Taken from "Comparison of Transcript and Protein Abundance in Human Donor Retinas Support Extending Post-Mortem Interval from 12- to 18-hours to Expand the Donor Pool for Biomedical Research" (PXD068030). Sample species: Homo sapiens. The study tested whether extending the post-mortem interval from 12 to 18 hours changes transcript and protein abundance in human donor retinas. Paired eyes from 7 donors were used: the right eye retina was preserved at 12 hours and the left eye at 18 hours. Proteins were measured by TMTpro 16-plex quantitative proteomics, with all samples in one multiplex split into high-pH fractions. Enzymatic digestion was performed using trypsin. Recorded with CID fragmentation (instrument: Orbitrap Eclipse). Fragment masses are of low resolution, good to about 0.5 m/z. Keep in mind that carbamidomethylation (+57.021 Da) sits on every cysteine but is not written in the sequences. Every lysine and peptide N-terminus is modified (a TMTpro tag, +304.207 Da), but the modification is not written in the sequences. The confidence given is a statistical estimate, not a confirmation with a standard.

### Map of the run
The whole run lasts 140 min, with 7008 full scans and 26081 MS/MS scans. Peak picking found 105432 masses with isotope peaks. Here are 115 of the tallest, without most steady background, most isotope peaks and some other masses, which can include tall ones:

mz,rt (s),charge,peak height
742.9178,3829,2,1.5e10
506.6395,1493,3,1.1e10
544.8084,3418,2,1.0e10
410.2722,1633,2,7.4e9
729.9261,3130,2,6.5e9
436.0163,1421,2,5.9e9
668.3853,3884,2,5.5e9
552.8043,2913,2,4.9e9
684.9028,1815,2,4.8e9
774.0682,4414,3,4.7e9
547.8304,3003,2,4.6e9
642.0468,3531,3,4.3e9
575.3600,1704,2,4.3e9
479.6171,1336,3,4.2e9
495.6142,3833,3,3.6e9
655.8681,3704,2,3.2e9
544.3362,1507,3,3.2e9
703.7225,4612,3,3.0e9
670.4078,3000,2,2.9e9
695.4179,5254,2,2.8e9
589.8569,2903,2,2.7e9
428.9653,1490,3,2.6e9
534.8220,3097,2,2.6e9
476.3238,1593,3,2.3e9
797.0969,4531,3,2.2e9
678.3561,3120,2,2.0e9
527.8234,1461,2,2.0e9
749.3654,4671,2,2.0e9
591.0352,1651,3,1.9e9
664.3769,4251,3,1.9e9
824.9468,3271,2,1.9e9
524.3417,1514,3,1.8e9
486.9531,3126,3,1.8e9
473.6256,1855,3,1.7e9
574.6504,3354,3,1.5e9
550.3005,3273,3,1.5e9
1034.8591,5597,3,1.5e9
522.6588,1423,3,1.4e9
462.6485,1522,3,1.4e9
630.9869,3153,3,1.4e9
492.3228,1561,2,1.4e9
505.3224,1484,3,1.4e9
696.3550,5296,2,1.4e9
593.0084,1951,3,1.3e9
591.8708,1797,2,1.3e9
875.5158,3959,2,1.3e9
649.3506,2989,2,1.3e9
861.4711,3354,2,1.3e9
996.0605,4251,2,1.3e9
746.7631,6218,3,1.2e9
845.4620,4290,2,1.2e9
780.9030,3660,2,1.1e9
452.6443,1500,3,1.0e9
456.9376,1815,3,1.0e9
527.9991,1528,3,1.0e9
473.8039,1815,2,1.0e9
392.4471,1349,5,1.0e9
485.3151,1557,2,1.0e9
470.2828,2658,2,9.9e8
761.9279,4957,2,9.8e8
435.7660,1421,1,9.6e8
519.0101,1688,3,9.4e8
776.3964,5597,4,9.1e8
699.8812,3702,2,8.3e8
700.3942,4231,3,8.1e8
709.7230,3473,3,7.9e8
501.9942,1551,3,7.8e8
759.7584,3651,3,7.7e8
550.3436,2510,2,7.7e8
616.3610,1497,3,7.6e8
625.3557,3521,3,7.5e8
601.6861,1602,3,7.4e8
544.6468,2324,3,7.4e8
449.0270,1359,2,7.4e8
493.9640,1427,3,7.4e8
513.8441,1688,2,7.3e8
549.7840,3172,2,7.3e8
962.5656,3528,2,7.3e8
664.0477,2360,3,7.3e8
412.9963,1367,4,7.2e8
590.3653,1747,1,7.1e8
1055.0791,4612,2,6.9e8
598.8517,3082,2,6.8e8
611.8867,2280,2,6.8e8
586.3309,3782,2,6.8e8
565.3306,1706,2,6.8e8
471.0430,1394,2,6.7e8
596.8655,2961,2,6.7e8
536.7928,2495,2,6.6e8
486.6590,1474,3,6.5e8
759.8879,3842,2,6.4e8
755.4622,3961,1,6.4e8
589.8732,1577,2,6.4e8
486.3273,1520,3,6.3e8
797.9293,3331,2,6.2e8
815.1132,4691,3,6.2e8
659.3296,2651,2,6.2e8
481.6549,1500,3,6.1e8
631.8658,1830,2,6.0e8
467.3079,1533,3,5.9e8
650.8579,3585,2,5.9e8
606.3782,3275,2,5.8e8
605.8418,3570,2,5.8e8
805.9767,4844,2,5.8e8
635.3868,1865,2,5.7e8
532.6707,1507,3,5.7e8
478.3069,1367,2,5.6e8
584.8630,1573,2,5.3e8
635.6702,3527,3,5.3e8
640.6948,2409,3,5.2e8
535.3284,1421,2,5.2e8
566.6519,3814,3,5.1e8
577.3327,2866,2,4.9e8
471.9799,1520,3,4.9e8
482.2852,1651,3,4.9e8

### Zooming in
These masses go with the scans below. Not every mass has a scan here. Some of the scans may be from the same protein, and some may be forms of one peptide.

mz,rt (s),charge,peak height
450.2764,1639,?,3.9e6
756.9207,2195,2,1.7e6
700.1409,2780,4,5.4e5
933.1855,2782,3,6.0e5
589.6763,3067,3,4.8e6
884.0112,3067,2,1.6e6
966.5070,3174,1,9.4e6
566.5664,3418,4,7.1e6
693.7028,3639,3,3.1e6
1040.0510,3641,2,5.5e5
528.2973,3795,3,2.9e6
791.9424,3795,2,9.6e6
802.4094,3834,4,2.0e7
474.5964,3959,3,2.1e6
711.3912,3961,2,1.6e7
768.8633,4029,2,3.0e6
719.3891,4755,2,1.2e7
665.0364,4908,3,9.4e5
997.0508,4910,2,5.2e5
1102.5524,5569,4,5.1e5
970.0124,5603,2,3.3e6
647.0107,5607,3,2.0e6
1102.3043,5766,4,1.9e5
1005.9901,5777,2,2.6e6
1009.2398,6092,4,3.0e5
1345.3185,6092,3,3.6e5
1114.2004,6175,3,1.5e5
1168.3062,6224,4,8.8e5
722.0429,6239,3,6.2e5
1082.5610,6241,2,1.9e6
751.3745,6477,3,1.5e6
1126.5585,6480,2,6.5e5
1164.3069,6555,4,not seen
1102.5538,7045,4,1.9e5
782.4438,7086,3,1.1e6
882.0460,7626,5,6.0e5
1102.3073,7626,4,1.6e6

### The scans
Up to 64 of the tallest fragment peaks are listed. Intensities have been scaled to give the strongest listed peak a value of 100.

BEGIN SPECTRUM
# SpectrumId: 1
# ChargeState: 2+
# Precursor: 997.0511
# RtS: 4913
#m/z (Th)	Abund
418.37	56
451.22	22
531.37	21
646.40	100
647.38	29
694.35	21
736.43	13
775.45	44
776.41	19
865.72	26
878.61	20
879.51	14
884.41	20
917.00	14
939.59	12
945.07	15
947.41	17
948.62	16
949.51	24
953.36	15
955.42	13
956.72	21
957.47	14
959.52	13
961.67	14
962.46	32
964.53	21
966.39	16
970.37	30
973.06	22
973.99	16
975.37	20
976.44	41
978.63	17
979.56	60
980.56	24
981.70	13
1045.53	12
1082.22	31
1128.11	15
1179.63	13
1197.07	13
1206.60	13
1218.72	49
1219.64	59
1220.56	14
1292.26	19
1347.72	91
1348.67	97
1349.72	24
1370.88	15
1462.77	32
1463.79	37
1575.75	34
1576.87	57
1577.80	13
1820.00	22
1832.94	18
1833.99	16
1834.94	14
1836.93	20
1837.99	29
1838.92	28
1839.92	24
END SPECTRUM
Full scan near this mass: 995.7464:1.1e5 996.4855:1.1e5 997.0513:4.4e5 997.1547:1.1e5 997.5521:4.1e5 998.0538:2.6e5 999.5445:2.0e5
ID: IIN(+0.98)EPTAAAIAYGLDR (prob. 99%)
Identified fragments:
418.37	b1
531.37	b2
646.40	b3
647.38	b3 isotope
694.35	y6
775.45	b4
776.41	b4 isotope
878.61	y8
879.51	y8 isotope
949.51	y9
1218.72	y12
1347.72	y13
1370.88	b11
1462.77	y14
1463.79	y14 isotope
1575.75	y15

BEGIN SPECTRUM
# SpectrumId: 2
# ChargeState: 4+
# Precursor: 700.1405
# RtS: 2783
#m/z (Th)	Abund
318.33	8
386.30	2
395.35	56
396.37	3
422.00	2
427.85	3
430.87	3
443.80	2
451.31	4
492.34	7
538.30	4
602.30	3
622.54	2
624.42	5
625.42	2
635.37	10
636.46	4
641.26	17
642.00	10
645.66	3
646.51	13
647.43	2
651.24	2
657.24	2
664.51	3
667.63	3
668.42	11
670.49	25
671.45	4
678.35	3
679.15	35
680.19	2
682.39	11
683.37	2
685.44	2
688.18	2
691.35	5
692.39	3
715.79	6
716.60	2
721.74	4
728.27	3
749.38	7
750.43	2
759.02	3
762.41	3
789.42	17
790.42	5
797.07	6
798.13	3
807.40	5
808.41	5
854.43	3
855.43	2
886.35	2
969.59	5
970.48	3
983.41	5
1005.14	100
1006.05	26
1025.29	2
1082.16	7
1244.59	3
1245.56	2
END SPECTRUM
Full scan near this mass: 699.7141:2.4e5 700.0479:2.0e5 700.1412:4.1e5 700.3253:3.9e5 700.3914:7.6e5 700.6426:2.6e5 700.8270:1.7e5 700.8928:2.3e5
ID: AAESVSKPDVSEEAPGPSK (prob. 99%)
Identified fragments:
318.33	y3++
395.35	y5++
430.87	y6++
451.31	y1
538.30	y2
635.37	y3
636.46	y3 isotope
641.26	b7++
759.02	y12++
762.41	b5
789.42	y5
790.42	y5 isotope
797.07	b10++
969.59	b13++
1005.14	b14++
1082.16	b16++

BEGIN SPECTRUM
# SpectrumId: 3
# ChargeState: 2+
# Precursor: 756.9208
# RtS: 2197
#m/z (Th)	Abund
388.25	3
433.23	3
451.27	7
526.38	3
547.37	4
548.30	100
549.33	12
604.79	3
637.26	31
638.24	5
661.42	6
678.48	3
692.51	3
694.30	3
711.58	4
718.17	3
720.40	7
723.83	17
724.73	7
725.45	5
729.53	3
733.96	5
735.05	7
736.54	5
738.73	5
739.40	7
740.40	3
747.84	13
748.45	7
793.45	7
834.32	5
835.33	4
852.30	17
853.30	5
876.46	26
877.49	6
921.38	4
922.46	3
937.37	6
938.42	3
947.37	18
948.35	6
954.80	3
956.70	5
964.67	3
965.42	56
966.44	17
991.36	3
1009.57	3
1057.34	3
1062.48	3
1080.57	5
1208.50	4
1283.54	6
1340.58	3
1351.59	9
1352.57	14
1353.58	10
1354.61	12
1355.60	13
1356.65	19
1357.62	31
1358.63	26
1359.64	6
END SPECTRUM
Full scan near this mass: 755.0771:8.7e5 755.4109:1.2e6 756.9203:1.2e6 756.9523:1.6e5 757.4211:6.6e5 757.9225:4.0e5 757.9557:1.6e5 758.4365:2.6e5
ID: GCDGGTIPK (prob. 99%)
Identified fragments:
433.23	y1-H2O
451.27	y1
548.30	y2
549.33	y2 isotope
637.26	b3
638.24	b3 isotope
661.42	y3
694.30	b4
747.84	prec-H2O++
834.32	b6-H2O
852.30	b6
853.30	b6 isotope
876.46	y6
877.49	y6 isotope
947.37	b7-H2O
948.35	b7-H2O isotope
965.42	b7
966.44	b7 isotope
1062.48	b8

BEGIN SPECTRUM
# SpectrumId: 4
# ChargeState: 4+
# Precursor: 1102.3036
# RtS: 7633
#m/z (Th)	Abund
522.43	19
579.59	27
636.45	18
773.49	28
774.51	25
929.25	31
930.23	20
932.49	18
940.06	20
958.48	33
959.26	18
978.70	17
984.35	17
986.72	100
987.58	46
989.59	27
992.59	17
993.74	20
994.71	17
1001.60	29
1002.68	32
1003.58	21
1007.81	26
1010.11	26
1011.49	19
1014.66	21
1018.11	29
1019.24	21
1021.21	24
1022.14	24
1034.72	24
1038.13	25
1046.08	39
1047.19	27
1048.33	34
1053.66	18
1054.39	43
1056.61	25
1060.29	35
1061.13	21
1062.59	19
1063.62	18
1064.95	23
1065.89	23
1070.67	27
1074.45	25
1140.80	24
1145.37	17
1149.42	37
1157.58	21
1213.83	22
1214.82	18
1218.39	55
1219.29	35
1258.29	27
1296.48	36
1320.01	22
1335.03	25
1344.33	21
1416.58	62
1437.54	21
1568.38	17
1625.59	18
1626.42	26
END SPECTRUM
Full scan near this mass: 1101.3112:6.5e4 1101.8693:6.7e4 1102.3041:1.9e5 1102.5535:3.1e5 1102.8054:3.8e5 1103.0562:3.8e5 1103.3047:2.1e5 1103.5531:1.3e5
ID: TPEVTCVVVDVSHEDPEVQFNWYVDGVEVHNAK (prob. 90%)
Identified fragments:
522.43	y2
579.59	y8++
636.45	y3
773.49	y4
929.25	b14++
986.72	b15++
992.59	b6
1001.60	y6
1149.42	b18++
1157.58	y8
1218.39	y18++
1625.59	b25++

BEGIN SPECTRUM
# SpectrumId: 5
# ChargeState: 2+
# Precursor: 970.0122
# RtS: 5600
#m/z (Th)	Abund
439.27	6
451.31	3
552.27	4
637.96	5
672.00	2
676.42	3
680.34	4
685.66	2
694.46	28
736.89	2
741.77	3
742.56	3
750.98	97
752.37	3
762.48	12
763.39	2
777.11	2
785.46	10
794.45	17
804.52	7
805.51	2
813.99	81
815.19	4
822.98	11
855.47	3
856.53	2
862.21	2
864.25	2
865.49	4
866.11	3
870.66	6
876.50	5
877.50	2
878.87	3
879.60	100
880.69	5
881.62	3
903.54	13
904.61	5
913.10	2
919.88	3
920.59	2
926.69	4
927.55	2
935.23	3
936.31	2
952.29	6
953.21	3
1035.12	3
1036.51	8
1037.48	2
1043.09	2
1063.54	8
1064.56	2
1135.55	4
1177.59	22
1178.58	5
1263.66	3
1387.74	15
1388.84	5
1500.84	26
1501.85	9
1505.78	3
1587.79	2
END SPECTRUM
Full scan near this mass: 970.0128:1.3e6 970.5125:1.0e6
ID: ELEQVCNPIISGLY (prob. 99%)
Identified fragments:
439.27	y4
552.27	y5
676.42	b3
762.48	y7
763.39	y7 isotope
804.52	b4
805.51	b4 isotope
876.50	y8
877.50	y8 isotope
903.54	b5
904.61	b5 isotope
1036.51	y9
1037.48	y9 isotope
1063.54	b6
1064.56	b6 isotope
1135.55	y10
1177.59	b7
1178.58	b7 isotope
1263.66	y11
1387.74	b9
1388.84	b9 isotope
1500.84	b10
1501.85	b10 isotope
1505.78	y13
1587.79	b11

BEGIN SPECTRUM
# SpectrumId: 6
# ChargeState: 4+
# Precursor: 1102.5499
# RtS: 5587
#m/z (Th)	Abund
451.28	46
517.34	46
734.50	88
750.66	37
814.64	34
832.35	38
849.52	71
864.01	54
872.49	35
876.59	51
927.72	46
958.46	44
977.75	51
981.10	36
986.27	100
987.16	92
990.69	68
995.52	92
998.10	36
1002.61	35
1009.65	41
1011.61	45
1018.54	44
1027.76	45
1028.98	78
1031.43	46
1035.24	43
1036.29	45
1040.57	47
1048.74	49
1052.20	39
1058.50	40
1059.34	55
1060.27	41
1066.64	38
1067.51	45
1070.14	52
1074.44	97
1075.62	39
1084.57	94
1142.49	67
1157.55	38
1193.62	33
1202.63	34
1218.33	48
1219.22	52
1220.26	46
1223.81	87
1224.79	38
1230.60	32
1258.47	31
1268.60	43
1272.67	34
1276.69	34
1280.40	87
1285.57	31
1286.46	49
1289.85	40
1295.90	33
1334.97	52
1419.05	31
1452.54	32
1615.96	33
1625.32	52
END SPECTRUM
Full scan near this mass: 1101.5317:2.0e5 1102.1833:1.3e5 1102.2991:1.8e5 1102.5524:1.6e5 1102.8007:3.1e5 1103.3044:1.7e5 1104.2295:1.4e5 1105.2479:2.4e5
ID: TPEVTCVVVDVSHEDPEVQFN(+0.98)WYVDGVEVHNAK (prob. 55%); TPEVTCVVVDVSHEDPEVQFNWYVDGVEVHNAK isolated at M+1 (prob. 10%); TPEVTCVVVDVSHEDPEVQ(+0.98)FNWYVDGVEVHNAK (prob. 5%); something else (prob. 30%)
Identified fragments, taking the likeliest candidate:
451.28	y1
832.35	b5
872.49	y5
1035.24	b16++
1157.55	y8
1272.67	y9
1289.85	b9

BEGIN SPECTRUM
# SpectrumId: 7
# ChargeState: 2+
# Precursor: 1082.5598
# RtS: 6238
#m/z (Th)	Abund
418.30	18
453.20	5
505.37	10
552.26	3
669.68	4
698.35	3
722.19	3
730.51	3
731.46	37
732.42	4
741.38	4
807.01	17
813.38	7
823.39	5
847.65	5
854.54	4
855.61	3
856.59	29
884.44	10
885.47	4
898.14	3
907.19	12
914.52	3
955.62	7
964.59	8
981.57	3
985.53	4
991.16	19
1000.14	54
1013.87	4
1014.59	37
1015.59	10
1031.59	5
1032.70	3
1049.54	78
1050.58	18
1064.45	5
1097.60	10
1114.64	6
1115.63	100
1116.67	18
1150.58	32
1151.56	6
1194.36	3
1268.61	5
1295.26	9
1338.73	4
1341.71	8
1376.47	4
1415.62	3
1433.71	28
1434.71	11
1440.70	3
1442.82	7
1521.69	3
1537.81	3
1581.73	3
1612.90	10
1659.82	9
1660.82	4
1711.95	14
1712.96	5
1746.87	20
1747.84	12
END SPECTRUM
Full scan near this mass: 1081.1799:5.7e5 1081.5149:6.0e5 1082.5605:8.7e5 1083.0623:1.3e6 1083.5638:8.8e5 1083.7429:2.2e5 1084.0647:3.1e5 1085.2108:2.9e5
ID: LSPEPWTPETGLVTDAF (prob. 99%)
Identified fragments:
418.30	b1
453.20	y4
505.37	b2
552.26	y5
731.46	b4
732.42	b4 isotope
823.39	y8
1014.59	b6
1015.59	b6 isotope
1031.59	y10-H2O
1032.70	y10-H2O isotope
1049.54	y10
1050.58	y10 isotope
1097.60	b7-H2O
1115.63	b7
1116.67	b7 isotope
1150.58	y11
1151.56	y11 isotope
1341.71	b9
1415.62	y13-H2O
1433.71	y13
1434.71	y13 isotope
1442.82	b10
1612.90	b12
1659.82	y15
1660.82	y15 isotope
1711.95	b13
1712.96	b13 isotope
1746.87	y16
1747.84	y16 isotope

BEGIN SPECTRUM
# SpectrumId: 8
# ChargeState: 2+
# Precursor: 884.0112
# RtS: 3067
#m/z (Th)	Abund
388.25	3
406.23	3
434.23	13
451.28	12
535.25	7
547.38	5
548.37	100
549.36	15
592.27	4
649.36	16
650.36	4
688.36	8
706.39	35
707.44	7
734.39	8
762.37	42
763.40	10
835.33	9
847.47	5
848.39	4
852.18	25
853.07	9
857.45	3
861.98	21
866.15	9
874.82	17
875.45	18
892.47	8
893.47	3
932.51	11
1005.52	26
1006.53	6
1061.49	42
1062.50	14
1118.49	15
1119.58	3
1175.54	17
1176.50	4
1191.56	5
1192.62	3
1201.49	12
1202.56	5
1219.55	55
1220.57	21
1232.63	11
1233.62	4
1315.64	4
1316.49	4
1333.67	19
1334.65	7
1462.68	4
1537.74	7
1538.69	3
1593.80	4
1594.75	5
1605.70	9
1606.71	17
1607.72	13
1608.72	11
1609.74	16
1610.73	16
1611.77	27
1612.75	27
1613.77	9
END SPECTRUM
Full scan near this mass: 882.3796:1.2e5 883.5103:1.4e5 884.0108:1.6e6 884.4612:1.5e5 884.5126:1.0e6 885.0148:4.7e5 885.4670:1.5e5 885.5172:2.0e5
ID: ETGGILGEGTPK (prob. 99%)
Identified fragments:
406.23	a1
434.23	b1
451.28	y1
535.25	b2
548.37	y2
549.36	y2 isotope
592.27	b3
649.36	y3 or b4
688.36	y4-H2O
706.39	y4
707.44	y4 isotope
734.39	a5
762.37	b5
763.40	b5 isotope
835.33	y5
847.47	a6
857.45	b6-H2O
874.82	prec-H2O++
892.47	y6
893.47	y6 isotope
932.51	b7
1005.52	y7
1006.53	y7 isotope
1061.49	b8
1062.50	b8 isotope
1118.49	b9
1119.58	b9 isotope
1175.54	y9
1176.50	y9 isotope
1191.56	a10
1201.49	b10-H2O
1219.55	b10
1220.57	b10 isotope
1232.63	y10
1233.62	y10 isotope
1315.64	y11-H2O
1316.49	b11
1333.67	y11
1334.65	y11 isotope

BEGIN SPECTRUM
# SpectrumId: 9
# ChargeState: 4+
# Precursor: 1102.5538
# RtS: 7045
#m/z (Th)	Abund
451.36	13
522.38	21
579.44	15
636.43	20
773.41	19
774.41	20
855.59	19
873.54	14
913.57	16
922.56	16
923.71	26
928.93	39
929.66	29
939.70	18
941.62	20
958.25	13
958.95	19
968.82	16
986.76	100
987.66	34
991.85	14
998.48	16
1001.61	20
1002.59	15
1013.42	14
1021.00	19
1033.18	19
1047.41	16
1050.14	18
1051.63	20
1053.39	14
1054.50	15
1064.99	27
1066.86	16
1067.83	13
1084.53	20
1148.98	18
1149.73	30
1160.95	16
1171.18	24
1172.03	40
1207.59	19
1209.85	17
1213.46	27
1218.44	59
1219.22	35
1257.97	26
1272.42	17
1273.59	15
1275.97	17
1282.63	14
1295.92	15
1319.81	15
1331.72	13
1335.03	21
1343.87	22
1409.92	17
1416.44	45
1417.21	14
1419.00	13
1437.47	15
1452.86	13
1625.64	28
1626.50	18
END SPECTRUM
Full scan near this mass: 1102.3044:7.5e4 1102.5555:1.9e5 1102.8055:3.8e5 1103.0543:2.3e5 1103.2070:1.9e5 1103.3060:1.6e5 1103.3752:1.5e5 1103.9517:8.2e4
ID: TPEVTCVVVDVSHEDPEVQFNWYVDGVEVHNAK isolated at M+1 (prob. 70%); TPEVTCVVVDVSHEDPEVQFN(+0.98)WYVDGVEVHNAK (prob. 10%); something else (prob. 20%)
Identified fragments, taking the likeliest candidate:
451.36	y1
522.38	y2
579.44	y8++
636.43	y3
773.41	y4
855.59	y5-NH3 or b13-H2O++
928.93	b14++
939.70	y21+++
968.82	y22+++
986.76	b15++
1001.61	y6
1002.59	y6 isotope
1148.98	b18++
1213.46	b19++
1218.44	y18++
1257.97	b30+++
1275.97	y19++
1343.87	b21++
1625.64	b25++

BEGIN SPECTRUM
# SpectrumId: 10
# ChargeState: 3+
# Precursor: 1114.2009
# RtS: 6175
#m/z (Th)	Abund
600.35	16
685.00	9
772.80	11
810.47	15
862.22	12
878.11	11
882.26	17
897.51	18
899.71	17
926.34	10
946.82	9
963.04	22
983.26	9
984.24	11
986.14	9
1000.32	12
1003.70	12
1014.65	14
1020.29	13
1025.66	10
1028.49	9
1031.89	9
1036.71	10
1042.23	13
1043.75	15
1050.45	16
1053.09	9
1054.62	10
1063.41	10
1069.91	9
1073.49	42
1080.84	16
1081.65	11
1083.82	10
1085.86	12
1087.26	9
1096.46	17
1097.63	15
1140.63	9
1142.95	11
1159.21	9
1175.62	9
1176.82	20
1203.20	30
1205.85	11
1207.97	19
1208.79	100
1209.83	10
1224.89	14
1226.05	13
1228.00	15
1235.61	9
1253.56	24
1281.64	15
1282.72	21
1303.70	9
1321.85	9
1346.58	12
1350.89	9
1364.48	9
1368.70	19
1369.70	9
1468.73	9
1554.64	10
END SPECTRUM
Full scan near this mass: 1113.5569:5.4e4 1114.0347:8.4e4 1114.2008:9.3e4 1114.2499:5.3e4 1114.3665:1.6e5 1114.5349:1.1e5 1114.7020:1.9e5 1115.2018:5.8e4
ID: unidentified

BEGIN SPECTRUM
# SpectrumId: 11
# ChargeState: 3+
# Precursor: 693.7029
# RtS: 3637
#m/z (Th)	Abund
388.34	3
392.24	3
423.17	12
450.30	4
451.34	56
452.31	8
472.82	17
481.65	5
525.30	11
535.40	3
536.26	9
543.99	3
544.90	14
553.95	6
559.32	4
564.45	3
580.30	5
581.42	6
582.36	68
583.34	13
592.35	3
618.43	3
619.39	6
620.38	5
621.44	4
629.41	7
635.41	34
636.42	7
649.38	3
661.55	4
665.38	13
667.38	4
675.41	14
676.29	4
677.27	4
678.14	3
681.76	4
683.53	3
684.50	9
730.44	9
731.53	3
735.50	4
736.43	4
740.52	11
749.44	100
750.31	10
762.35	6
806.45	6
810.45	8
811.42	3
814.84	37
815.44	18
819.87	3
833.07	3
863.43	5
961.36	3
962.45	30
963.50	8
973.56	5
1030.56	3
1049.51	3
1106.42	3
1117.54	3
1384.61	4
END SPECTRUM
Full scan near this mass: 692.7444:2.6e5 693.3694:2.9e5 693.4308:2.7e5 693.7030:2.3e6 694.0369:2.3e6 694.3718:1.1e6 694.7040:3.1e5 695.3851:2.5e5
ID: SPDSATVSGYDIMK (prob. 99%)
Identified fragments:
392.24	b1
451.34	y1
452.31	y1 isotope
472.82	b7-H2O++
525.30	b8++
544.90	b9-H2O++
553.95	b9++
559.32	y7++
582.36	y2
583.34	y2 isotope
635.41	b10++
740.52	b12-H2O++
749.44	b12++
762.35	b5
810.45	y4
811.42	y4 isotope
814.84	b13++
863.43	b6
962.45	b7
963.50	b7 isotope
973.56	y5
1030.56	y6
1049.51	b8
1106.42	b9
1117.54	y7
1384.61	b11

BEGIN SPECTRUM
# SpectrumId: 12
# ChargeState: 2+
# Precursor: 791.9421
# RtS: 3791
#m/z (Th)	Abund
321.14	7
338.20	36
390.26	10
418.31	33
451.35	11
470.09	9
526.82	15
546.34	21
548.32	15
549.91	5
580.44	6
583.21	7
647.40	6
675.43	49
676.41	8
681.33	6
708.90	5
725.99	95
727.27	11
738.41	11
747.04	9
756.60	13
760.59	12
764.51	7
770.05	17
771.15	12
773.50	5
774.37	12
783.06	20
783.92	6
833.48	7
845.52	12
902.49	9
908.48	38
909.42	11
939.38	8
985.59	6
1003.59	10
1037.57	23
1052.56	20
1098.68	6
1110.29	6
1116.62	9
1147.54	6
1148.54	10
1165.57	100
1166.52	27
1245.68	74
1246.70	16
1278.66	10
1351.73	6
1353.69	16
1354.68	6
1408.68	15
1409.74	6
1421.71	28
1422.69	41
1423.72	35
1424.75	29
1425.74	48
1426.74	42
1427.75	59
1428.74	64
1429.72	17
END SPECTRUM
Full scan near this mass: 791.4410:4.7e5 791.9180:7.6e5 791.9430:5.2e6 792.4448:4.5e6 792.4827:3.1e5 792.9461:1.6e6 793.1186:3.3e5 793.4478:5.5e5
ID: LQELGGTLEYR (prob. 99%)
Identified fragments:
321.14	y2-NH3
338.20	y2
390.26	a1
418.31	b1
546.34	b2
580.44	y4
583.21	y10++
647.40	a3
675.43	b3
676.41	b3 isotope
681.33	y5
738.41	y6
783.06	prec-H2O++
845.52	b5
902.49	b6
908.48	y8
909.42	y8 isotope
985.59	b7-H2O
1003.59	b7
1037.57	y9
1098.68	b8-H2O
1116.62	b8
1147.54	y10-H2O
1148.54	y10-NH3
1165.57	y10
1166.52	y10 isotope
1245.68	b9
1246.70	b9 isotope
1408.68	b10
1409.74	b10 isotope

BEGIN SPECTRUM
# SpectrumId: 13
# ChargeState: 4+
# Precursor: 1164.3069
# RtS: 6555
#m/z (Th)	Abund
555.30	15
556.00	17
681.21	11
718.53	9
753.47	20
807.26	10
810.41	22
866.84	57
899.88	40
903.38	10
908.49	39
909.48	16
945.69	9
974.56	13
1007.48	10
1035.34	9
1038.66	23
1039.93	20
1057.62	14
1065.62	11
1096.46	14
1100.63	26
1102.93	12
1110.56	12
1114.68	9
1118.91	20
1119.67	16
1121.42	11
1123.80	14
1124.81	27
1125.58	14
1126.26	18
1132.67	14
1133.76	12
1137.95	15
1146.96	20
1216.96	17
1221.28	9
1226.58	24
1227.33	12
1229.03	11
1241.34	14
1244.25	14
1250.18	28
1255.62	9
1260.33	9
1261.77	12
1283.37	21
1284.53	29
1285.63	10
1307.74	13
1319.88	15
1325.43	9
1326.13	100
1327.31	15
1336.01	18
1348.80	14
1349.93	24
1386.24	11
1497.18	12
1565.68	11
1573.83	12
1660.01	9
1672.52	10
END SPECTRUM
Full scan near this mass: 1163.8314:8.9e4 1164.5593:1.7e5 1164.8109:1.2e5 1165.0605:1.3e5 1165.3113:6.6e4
ID: TASIKPEVALLDTQDMENMSDDDGWEFVNLGDQQSF (prob. 90%)
Identified fragments:
681.21	y6
753.47	b9++
810.41	b10++
866.84	b11++
908.49	y8
909.48	y8 isotope
974.56	b13++
1007.48	y9
1038.66	b14++
1096.46	b15++
1283.37	b18++
1336.01	b7
1348.80	b19++

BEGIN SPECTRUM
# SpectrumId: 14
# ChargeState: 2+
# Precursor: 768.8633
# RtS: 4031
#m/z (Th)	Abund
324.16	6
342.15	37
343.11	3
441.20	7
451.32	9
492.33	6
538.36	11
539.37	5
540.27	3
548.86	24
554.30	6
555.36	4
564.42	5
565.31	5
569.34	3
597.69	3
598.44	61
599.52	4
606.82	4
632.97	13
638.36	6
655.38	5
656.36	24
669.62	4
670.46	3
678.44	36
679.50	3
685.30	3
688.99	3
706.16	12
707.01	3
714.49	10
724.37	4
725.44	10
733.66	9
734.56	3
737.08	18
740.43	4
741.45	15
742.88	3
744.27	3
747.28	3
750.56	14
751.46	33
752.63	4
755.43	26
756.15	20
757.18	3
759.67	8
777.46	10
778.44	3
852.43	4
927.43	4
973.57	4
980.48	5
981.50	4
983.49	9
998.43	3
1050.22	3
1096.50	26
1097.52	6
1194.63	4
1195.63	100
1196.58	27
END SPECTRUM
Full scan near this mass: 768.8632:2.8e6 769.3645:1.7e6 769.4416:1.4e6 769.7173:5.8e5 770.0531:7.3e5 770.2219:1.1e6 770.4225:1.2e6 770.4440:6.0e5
ID: STACQMLVCY (prob. 99%)
Identified fragments:
324.16	y2-H2O
342.15	y2
441.20	y3
554.30	y4
564.42	b3
685.30	y5
724.37	b4
759.67	prec-H2O++
852.43	b5
983.49	b6
1096.50	b7
1097.52	b7 isotope
1195.63	b8
1196.58	b8 isotope

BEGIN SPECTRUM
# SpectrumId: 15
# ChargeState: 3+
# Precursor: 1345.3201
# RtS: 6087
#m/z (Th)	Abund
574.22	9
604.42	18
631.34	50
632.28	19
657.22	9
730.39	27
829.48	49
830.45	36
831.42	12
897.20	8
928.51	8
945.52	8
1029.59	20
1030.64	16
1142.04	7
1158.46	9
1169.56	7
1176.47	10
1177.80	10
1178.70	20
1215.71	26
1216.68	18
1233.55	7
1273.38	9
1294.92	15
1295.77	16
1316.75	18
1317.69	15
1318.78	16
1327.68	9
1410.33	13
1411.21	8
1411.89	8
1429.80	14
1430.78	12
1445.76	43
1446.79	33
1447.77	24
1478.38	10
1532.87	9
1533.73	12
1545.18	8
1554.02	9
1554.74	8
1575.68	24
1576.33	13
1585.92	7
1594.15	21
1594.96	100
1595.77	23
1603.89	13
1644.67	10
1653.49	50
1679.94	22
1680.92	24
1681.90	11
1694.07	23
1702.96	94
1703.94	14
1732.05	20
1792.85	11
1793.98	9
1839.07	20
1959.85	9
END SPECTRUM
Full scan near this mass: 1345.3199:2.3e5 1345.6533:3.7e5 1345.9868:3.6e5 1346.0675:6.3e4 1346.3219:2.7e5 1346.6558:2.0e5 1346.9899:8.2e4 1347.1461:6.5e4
ID: LGEPEDCAGIVSFLCSEDASYITGETVVVGGGTPSR (prob. 99%)
Identified fragments:
574.22	y6
604.42	b3
631.34	y7
632.28	y7 isotope
730.39	y8
829.48	y9
928.51	y10
945.52	b6
1029.59	y11
1030.64	y11 isotope
1176.47	b8
1215.71	y13
1216.68	y13 isotope
1233.55	b9
1316.75	y14
1317.69	y14 isotope
1410.33	b23++
1411.89	y15-H2O
1429.80	y15
1430.78	y15 isotope
1445.76	b11
1446.79	b11 isotope
1532.87	b12
1554.02	b26++
1679.94	y17
1680.92	y17 isotope
1792.85	b14
1793.98	b14 isotope

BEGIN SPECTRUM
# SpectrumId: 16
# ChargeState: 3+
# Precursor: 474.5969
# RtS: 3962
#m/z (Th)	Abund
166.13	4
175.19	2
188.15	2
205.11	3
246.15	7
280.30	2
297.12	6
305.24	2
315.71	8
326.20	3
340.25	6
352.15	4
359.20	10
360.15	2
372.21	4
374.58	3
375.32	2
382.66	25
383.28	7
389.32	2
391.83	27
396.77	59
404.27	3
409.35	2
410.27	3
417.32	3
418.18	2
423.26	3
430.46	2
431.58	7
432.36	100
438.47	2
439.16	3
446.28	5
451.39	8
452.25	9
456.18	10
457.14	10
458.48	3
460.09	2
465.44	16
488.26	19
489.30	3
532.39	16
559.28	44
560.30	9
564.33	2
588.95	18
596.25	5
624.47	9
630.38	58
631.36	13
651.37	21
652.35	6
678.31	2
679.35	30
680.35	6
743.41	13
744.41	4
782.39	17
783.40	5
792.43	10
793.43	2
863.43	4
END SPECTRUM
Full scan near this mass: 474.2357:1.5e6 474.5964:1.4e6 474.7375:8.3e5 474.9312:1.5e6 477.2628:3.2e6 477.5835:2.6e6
ID: VCDIAAELAR (prob. 99%)
Identified fragments:
175.19	y1
246.15	y2
280.30	y5++
315.71	y6++
359.20	y3
360.15	y3 isotope
372.21	y7++
396.77	b4++
404.27	b1
423.26	b5-H2O++
432.36	b5++
488.26	y4
489.30	y4 isotope
532.39	b7++
559.28	y5
560.30	y5 isotope
564.33	b2
588.95	b8++
624.47	b9++
630.38	y6
631.36	y6 isotope
651.37	a3
679.35	b3
680.35	b3 isotope
743.41	y7
744.41	y7 isotope
792.43	b4
793.43	b4 isotope
863.43	b5

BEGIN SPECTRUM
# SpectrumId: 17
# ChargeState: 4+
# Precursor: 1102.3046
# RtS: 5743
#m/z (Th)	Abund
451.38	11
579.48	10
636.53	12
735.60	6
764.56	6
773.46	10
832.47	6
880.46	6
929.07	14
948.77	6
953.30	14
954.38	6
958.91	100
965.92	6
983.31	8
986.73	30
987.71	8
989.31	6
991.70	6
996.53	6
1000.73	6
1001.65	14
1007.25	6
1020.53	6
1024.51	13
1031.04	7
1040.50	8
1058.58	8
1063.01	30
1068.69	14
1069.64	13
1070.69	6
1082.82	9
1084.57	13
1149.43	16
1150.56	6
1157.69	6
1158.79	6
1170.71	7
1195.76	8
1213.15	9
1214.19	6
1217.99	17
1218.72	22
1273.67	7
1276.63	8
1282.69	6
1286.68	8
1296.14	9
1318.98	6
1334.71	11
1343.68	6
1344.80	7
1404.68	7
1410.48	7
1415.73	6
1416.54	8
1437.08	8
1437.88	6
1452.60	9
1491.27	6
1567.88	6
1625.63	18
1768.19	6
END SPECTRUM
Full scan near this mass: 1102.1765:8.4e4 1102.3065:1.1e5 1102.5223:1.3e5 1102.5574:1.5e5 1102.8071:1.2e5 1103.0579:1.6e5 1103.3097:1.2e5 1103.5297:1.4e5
Same precursor as scan 4, but 32 min earlier. The peaks in common include that scan's b18++, b25++, y3, y4, y6, y8, y8++ and y18++.
ID: TPEVTCVVVDVSHEDPEVQFNWYVDGVEVHNAK (prob. 98%)
Identified fragments:
451.38	y1
579.48	y8++
636.53	y3
773.46	y4
832.47	b5
929.07	b14++
986.73	b15++
991.70	y14++
1001.65	y6
1082.82	y7-H2O
1149.43	b18++
1157.69	y8
1213.15	b19++
1217.99	y18++
1286.68	b20++
1334.71	b21-H2O++ or y32+++
1343.68	b21++
1404.68	b10
1437.08	b22++
1452.60	y22++
1567.88	b24++
1625.63	b25++
1768.19	b28++

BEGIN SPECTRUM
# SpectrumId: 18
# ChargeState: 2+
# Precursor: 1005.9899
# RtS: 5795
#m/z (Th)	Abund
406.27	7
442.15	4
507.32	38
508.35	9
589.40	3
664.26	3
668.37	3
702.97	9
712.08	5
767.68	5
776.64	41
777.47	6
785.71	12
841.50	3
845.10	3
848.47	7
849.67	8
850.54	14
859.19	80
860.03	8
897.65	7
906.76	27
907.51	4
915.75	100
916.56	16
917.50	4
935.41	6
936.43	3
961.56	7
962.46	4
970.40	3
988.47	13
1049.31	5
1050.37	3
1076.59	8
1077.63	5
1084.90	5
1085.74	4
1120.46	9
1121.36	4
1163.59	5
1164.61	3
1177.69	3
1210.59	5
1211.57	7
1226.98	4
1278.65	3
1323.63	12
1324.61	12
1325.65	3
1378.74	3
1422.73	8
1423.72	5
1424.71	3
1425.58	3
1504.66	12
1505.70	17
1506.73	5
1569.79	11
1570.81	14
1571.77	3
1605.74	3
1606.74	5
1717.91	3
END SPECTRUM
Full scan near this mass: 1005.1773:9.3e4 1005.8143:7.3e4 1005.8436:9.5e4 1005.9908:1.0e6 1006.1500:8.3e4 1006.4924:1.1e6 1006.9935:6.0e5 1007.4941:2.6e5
ID: TTPPM(+15.99)LDSDGSFFLY (prob. 80%); something else (prob. 20%)
Identified fragments:
406.27	b1
442.15	y3
507.32	b2
508.35	b2 isotope
589.40	y4
935.41	y8
936.43	y8 isotope
961.56	b6
962.46	b6 isotope
1076.59	b7
1077.63	b7 isotope
1278.65	b9
1422.73	b11
1423.72	b11 isotope
1504.66	y13
1569.79	b12
1605.74	y14

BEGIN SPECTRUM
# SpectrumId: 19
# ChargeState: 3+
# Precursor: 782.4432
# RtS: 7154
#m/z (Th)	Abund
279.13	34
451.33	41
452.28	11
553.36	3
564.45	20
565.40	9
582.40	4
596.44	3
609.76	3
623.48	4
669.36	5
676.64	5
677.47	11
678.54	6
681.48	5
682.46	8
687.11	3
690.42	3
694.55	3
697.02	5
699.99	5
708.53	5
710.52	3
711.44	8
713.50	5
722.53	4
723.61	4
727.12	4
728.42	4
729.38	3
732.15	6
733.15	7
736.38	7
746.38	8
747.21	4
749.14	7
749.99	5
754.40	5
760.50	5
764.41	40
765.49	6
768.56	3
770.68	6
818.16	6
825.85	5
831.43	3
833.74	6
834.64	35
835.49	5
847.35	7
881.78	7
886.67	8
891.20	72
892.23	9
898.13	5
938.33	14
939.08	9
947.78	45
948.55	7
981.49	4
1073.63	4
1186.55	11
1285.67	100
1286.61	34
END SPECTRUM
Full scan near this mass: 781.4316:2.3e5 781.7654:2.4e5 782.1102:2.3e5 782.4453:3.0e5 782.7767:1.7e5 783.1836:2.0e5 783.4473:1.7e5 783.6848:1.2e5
ID: no confident match

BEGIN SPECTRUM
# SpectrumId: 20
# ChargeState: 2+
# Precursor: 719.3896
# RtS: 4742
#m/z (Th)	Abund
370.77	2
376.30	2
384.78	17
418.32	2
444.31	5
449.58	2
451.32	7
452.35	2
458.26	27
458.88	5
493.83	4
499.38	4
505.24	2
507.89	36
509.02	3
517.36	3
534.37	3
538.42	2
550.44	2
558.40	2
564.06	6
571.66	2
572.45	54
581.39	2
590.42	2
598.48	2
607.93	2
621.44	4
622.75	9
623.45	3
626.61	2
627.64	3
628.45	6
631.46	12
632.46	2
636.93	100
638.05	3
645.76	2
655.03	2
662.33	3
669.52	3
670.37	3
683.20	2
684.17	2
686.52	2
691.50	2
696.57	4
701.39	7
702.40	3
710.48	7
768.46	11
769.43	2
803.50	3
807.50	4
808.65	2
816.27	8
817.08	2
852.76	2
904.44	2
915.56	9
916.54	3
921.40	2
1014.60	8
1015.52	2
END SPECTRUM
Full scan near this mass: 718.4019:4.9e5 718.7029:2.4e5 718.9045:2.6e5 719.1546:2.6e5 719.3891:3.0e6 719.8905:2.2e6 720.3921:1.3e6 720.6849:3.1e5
ID: LVNHFVEEF (prob. 99%)
Identified fragments:
384.78	b4++
418.32	b1
458.26	b5++
499.38	b2-H2O
507.89	b6++
517.36	b2
572.45	b7++
631.46	b3
632.46	b3 isotope
636.93	b8++
670.37	y5
768.46	b4
769.43	b4 isotope
807.50	y6
808.65	y6 isotope
904.44	y7-NH3
915.56	b5
916.54	b5 isotope
1014.60	b6
1015.52	b6 isotope

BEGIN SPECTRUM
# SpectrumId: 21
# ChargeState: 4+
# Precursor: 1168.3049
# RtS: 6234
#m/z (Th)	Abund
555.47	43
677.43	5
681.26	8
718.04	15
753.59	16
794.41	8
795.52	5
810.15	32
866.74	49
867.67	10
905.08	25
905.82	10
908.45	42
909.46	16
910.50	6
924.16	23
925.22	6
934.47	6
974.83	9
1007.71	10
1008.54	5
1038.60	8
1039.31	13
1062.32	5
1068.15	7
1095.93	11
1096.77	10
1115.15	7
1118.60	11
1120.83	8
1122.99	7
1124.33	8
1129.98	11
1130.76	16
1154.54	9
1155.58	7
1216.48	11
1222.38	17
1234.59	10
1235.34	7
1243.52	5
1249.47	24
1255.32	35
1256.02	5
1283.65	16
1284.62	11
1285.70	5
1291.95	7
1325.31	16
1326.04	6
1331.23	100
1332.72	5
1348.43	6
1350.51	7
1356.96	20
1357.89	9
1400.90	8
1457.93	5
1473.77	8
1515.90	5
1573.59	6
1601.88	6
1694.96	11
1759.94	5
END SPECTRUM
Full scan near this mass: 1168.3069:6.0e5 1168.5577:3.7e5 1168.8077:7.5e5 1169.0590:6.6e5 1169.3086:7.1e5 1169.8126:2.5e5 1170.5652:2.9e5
Compared with scan 13, this peptide measures about 15.99 Da heavier. Shared peaks include scan 13's b9++, b10++, b11++, b13++, b14++, y6, y8 and y9. Shifted by that mass, divided by the ion's charge: scan 13's b19++ to 1356.96.
ID: TASIKPEVALLDTQDMENM(+15.99)SDDDGWEFVNLGDQQSF (prob. 55%); TASIKPEVALLDTQDM(+15.99)ENMSDDDGWEFVNLGDQQSF (prob. 45%)
The peaks do not settle the modification site.
Identified fragments, taking the likeliest candidate:
555.47	b5++
677.43	b4
681.26	y6
718.04	b8++
753.59	b9++
794.41	y7
795.52	y7 isotope
810.15	b10++
866.74	b11++
908.45	y8
909.46	y8 isotope
924.16	b12++
974.83	b13++
1007.71	y9
1008.54	y9 isotope
1038.60	b14++
1154.54	y10
1155.58	y10 isotope
1283.65	y11
1284.62	y11 isotope
1356.96	b19++
1457.93	b21++

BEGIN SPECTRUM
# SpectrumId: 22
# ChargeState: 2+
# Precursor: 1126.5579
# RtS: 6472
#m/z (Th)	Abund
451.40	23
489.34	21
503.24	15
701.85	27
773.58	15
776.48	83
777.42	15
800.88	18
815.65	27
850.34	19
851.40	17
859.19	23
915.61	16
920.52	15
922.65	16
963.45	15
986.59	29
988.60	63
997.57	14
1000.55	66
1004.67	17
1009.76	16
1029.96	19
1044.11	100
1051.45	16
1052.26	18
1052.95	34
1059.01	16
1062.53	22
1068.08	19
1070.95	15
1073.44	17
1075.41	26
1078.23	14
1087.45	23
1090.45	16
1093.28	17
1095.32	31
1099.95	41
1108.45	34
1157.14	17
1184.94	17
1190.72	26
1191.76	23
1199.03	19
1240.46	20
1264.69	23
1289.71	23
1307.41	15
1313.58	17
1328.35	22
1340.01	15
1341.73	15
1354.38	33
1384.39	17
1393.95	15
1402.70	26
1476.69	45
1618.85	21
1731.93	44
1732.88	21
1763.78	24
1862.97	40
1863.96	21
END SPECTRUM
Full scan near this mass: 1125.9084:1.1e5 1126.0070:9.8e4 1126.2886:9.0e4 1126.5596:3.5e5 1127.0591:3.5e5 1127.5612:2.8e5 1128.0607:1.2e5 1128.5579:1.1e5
ID: AIGTEPDSDVLSEIMHSF (prob. 99%)
Identified fragments:
489.34	b2
503.24	y4-H2O
776.48	b5
777.42	b5 isotope
850.34	y7
963.45	y8
988.60	b7
1000.55	b16++
1044.11	b17++
1062.53	y9
1190.72	b9
1191.76	b9 isotope
1264.69	y11
1289.71	b10
1402.70	b11
1476.69	y13
1618.85	b13
1731.93	b14
1732.88	b14 isotope
1763.78	y16
1862.97	b15
1863.96	b15 isotope

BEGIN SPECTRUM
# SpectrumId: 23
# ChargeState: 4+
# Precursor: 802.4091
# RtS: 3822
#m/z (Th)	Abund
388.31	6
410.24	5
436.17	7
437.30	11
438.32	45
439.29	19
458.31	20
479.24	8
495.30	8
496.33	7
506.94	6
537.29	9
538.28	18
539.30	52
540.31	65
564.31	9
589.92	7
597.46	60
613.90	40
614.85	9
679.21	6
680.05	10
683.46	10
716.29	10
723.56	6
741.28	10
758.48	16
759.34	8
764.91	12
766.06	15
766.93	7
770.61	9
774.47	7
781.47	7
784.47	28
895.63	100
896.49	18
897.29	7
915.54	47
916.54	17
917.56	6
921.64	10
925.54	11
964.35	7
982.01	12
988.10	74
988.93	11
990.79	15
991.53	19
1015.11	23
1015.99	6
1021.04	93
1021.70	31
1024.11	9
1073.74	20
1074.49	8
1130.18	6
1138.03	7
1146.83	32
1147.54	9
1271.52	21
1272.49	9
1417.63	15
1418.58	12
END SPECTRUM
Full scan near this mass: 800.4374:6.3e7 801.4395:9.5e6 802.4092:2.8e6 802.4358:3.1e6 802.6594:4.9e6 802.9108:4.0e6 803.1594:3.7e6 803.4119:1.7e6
ID: SSPPELPDVMKPQDSGSSANEQAVQ (prob. 90%)
Identified fragments:
479.24	b2
506.94	b7++
613.90	b9++
741.28	y7-H2O
774.47	a5
784.47	b5-H2O
895.63	b11++
915.54	b6
916.54	b6 isotope
925.54	y15++
982.01	y16-H2O++
1146.83	y19++
1417.63	y14
1418.58	y14 isotope

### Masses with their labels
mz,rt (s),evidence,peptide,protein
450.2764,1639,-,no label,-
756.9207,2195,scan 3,GCDGGTIPK,RTF2
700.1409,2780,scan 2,AAESVSKPDVSEEAPGPSK,RTF2
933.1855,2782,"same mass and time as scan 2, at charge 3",AAESVSKPDVSEEAPGPSK,RTF2
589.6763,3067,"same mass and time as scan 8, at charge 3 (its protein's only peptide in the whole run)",ETGGILGEGTPK,CLCC1 (rests on one peptide)
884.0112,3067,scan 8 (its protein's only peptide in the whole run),ETGGILGEGTPK,CLCC1 (rests on one peptide)
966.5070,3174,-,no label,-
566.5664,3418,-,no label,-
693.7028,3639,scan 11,SPDSATVSGYDIMK,MPRIP
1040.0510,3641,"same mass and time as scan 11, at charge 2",SPDSATVSGYDIMK,MPRIP
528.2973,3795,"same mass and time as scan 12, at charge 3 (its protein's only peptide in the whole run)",LQELGGTLEYR,THTPA (rests on one peptide)
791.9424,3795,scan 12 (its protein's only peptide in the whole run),LQELGGTLEYR,THTPA (rests on one peptide)
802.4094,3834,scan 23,SSPPELPDVMKPQDSGSSANEQAVQ,ELOB
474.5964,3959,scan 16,VCDIAAELAR,IPO5
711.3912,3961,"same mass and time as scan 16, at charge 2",VCDIAAELAR,IPO5
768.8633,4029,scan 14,STACQMLVCY,IPO5
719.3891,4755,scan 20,LVNHFVEEF,HSPA1A
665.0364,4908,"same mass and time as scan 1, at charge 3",IIN(+0.98)EPTAAAIAYGLDR,HSPA1A (or a close relative)
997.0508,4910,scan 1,IIN(+0.98)EPTAAAIAYGLDR,HSPA1A (or a close relative)
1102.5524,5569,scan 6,TPEVTCVVVDVSHEDPEVQFN(+0.98)WYVDGVEVHNAK (uncertain),"IGHG2, if the peptide is right"
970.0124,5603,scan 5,ELEQVCNPIISGLY,HSPA1A
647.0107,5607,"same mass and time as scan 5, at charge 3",ELEQVCNPIISGLY,HSPA1A
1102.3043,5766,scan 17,TPEVTCVVVDVSHEDPEVQFNWYVDGVEVHNAK,IGHG2
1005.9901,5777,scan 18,TTPPM(+15.99)LDSDGSFFLY (uncertain),"IGHG2 (or a close relative), if the peptide is right"
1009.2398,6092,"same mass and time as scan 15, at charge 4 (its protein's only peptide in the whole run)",LGEPEDCAGIVSFLCSEDASYITGETVVVGGGTPSR,DHRS4 (rests on one peptide)
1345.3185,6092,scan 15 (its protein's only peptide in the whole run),LGEPEDCAGIVSFLCSEDASYITGETVVVGGGTPSR,DHRS4 (rests on one peptide)
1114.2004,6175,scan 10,no label,-
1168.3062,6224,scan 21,TASIKPEVALLDTQDMENM(+15.99)SDDDGWEFVNLGDQQSF (site uncertain),IPO5
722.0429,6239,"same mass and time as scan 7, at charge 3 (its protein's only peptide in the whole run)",LSPEPWTPETGLVTDAF,ACSL3 (or a close relative) (rests on one peptide)
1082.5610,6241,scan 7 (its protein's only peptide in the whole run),LSPEPWTPETGLVTDAF,ACSL3 (or a close relative) (rests on one peptide)
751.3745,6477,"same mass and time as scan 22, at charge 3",AIGTEPDSDVLSEIMHSF,IPO5
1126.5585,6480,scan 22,AIGTEPDSDVLSEIMHSF,IPO5
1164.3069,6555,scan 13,TASIKPEVALLDTQDMENMSDDDGWEFVNLGDQQSF,IPO5
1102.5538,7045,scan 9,TPEVTCVVVDVSHEDPEVQFNWYVDGVEVHNAK isolated at M+1 (uncertain),"IGHG2, if the peptide is right"
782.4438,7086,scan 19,no label,-
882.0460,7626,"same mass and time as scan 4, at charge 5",TPEVTCVVVDVSHEDPEVQFNWYVDGVEVHNAK,IGHG2
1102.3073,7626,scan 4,TPEVTCVVVDVSHEDPEVQFNWYVDGVEVHNAK,IGHG2

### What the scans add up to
- Scans 1, 5 and 20: 3 peptides of Heat shock 70 kDa protein 1A (HSPA1A, P0DMV8). These scans cover residues 172-187, 237-245 and 598-611 of its 641 residues. 1 of the peptides could also come from a close relative.
- Scans 2 and 3: 2 peptides of Replication termination factor 2 (RTF2, Q9BY42). These scans cover residues 2-10 and 204-222 of its 306 residues.
- Scans 13, 14, 16, 21 and 22: 4 peptides of Importin-5 (IPO5, O00410). These scans cover residues 109-118, 633-668, 679-688 and 756-773 of its 1097 residues.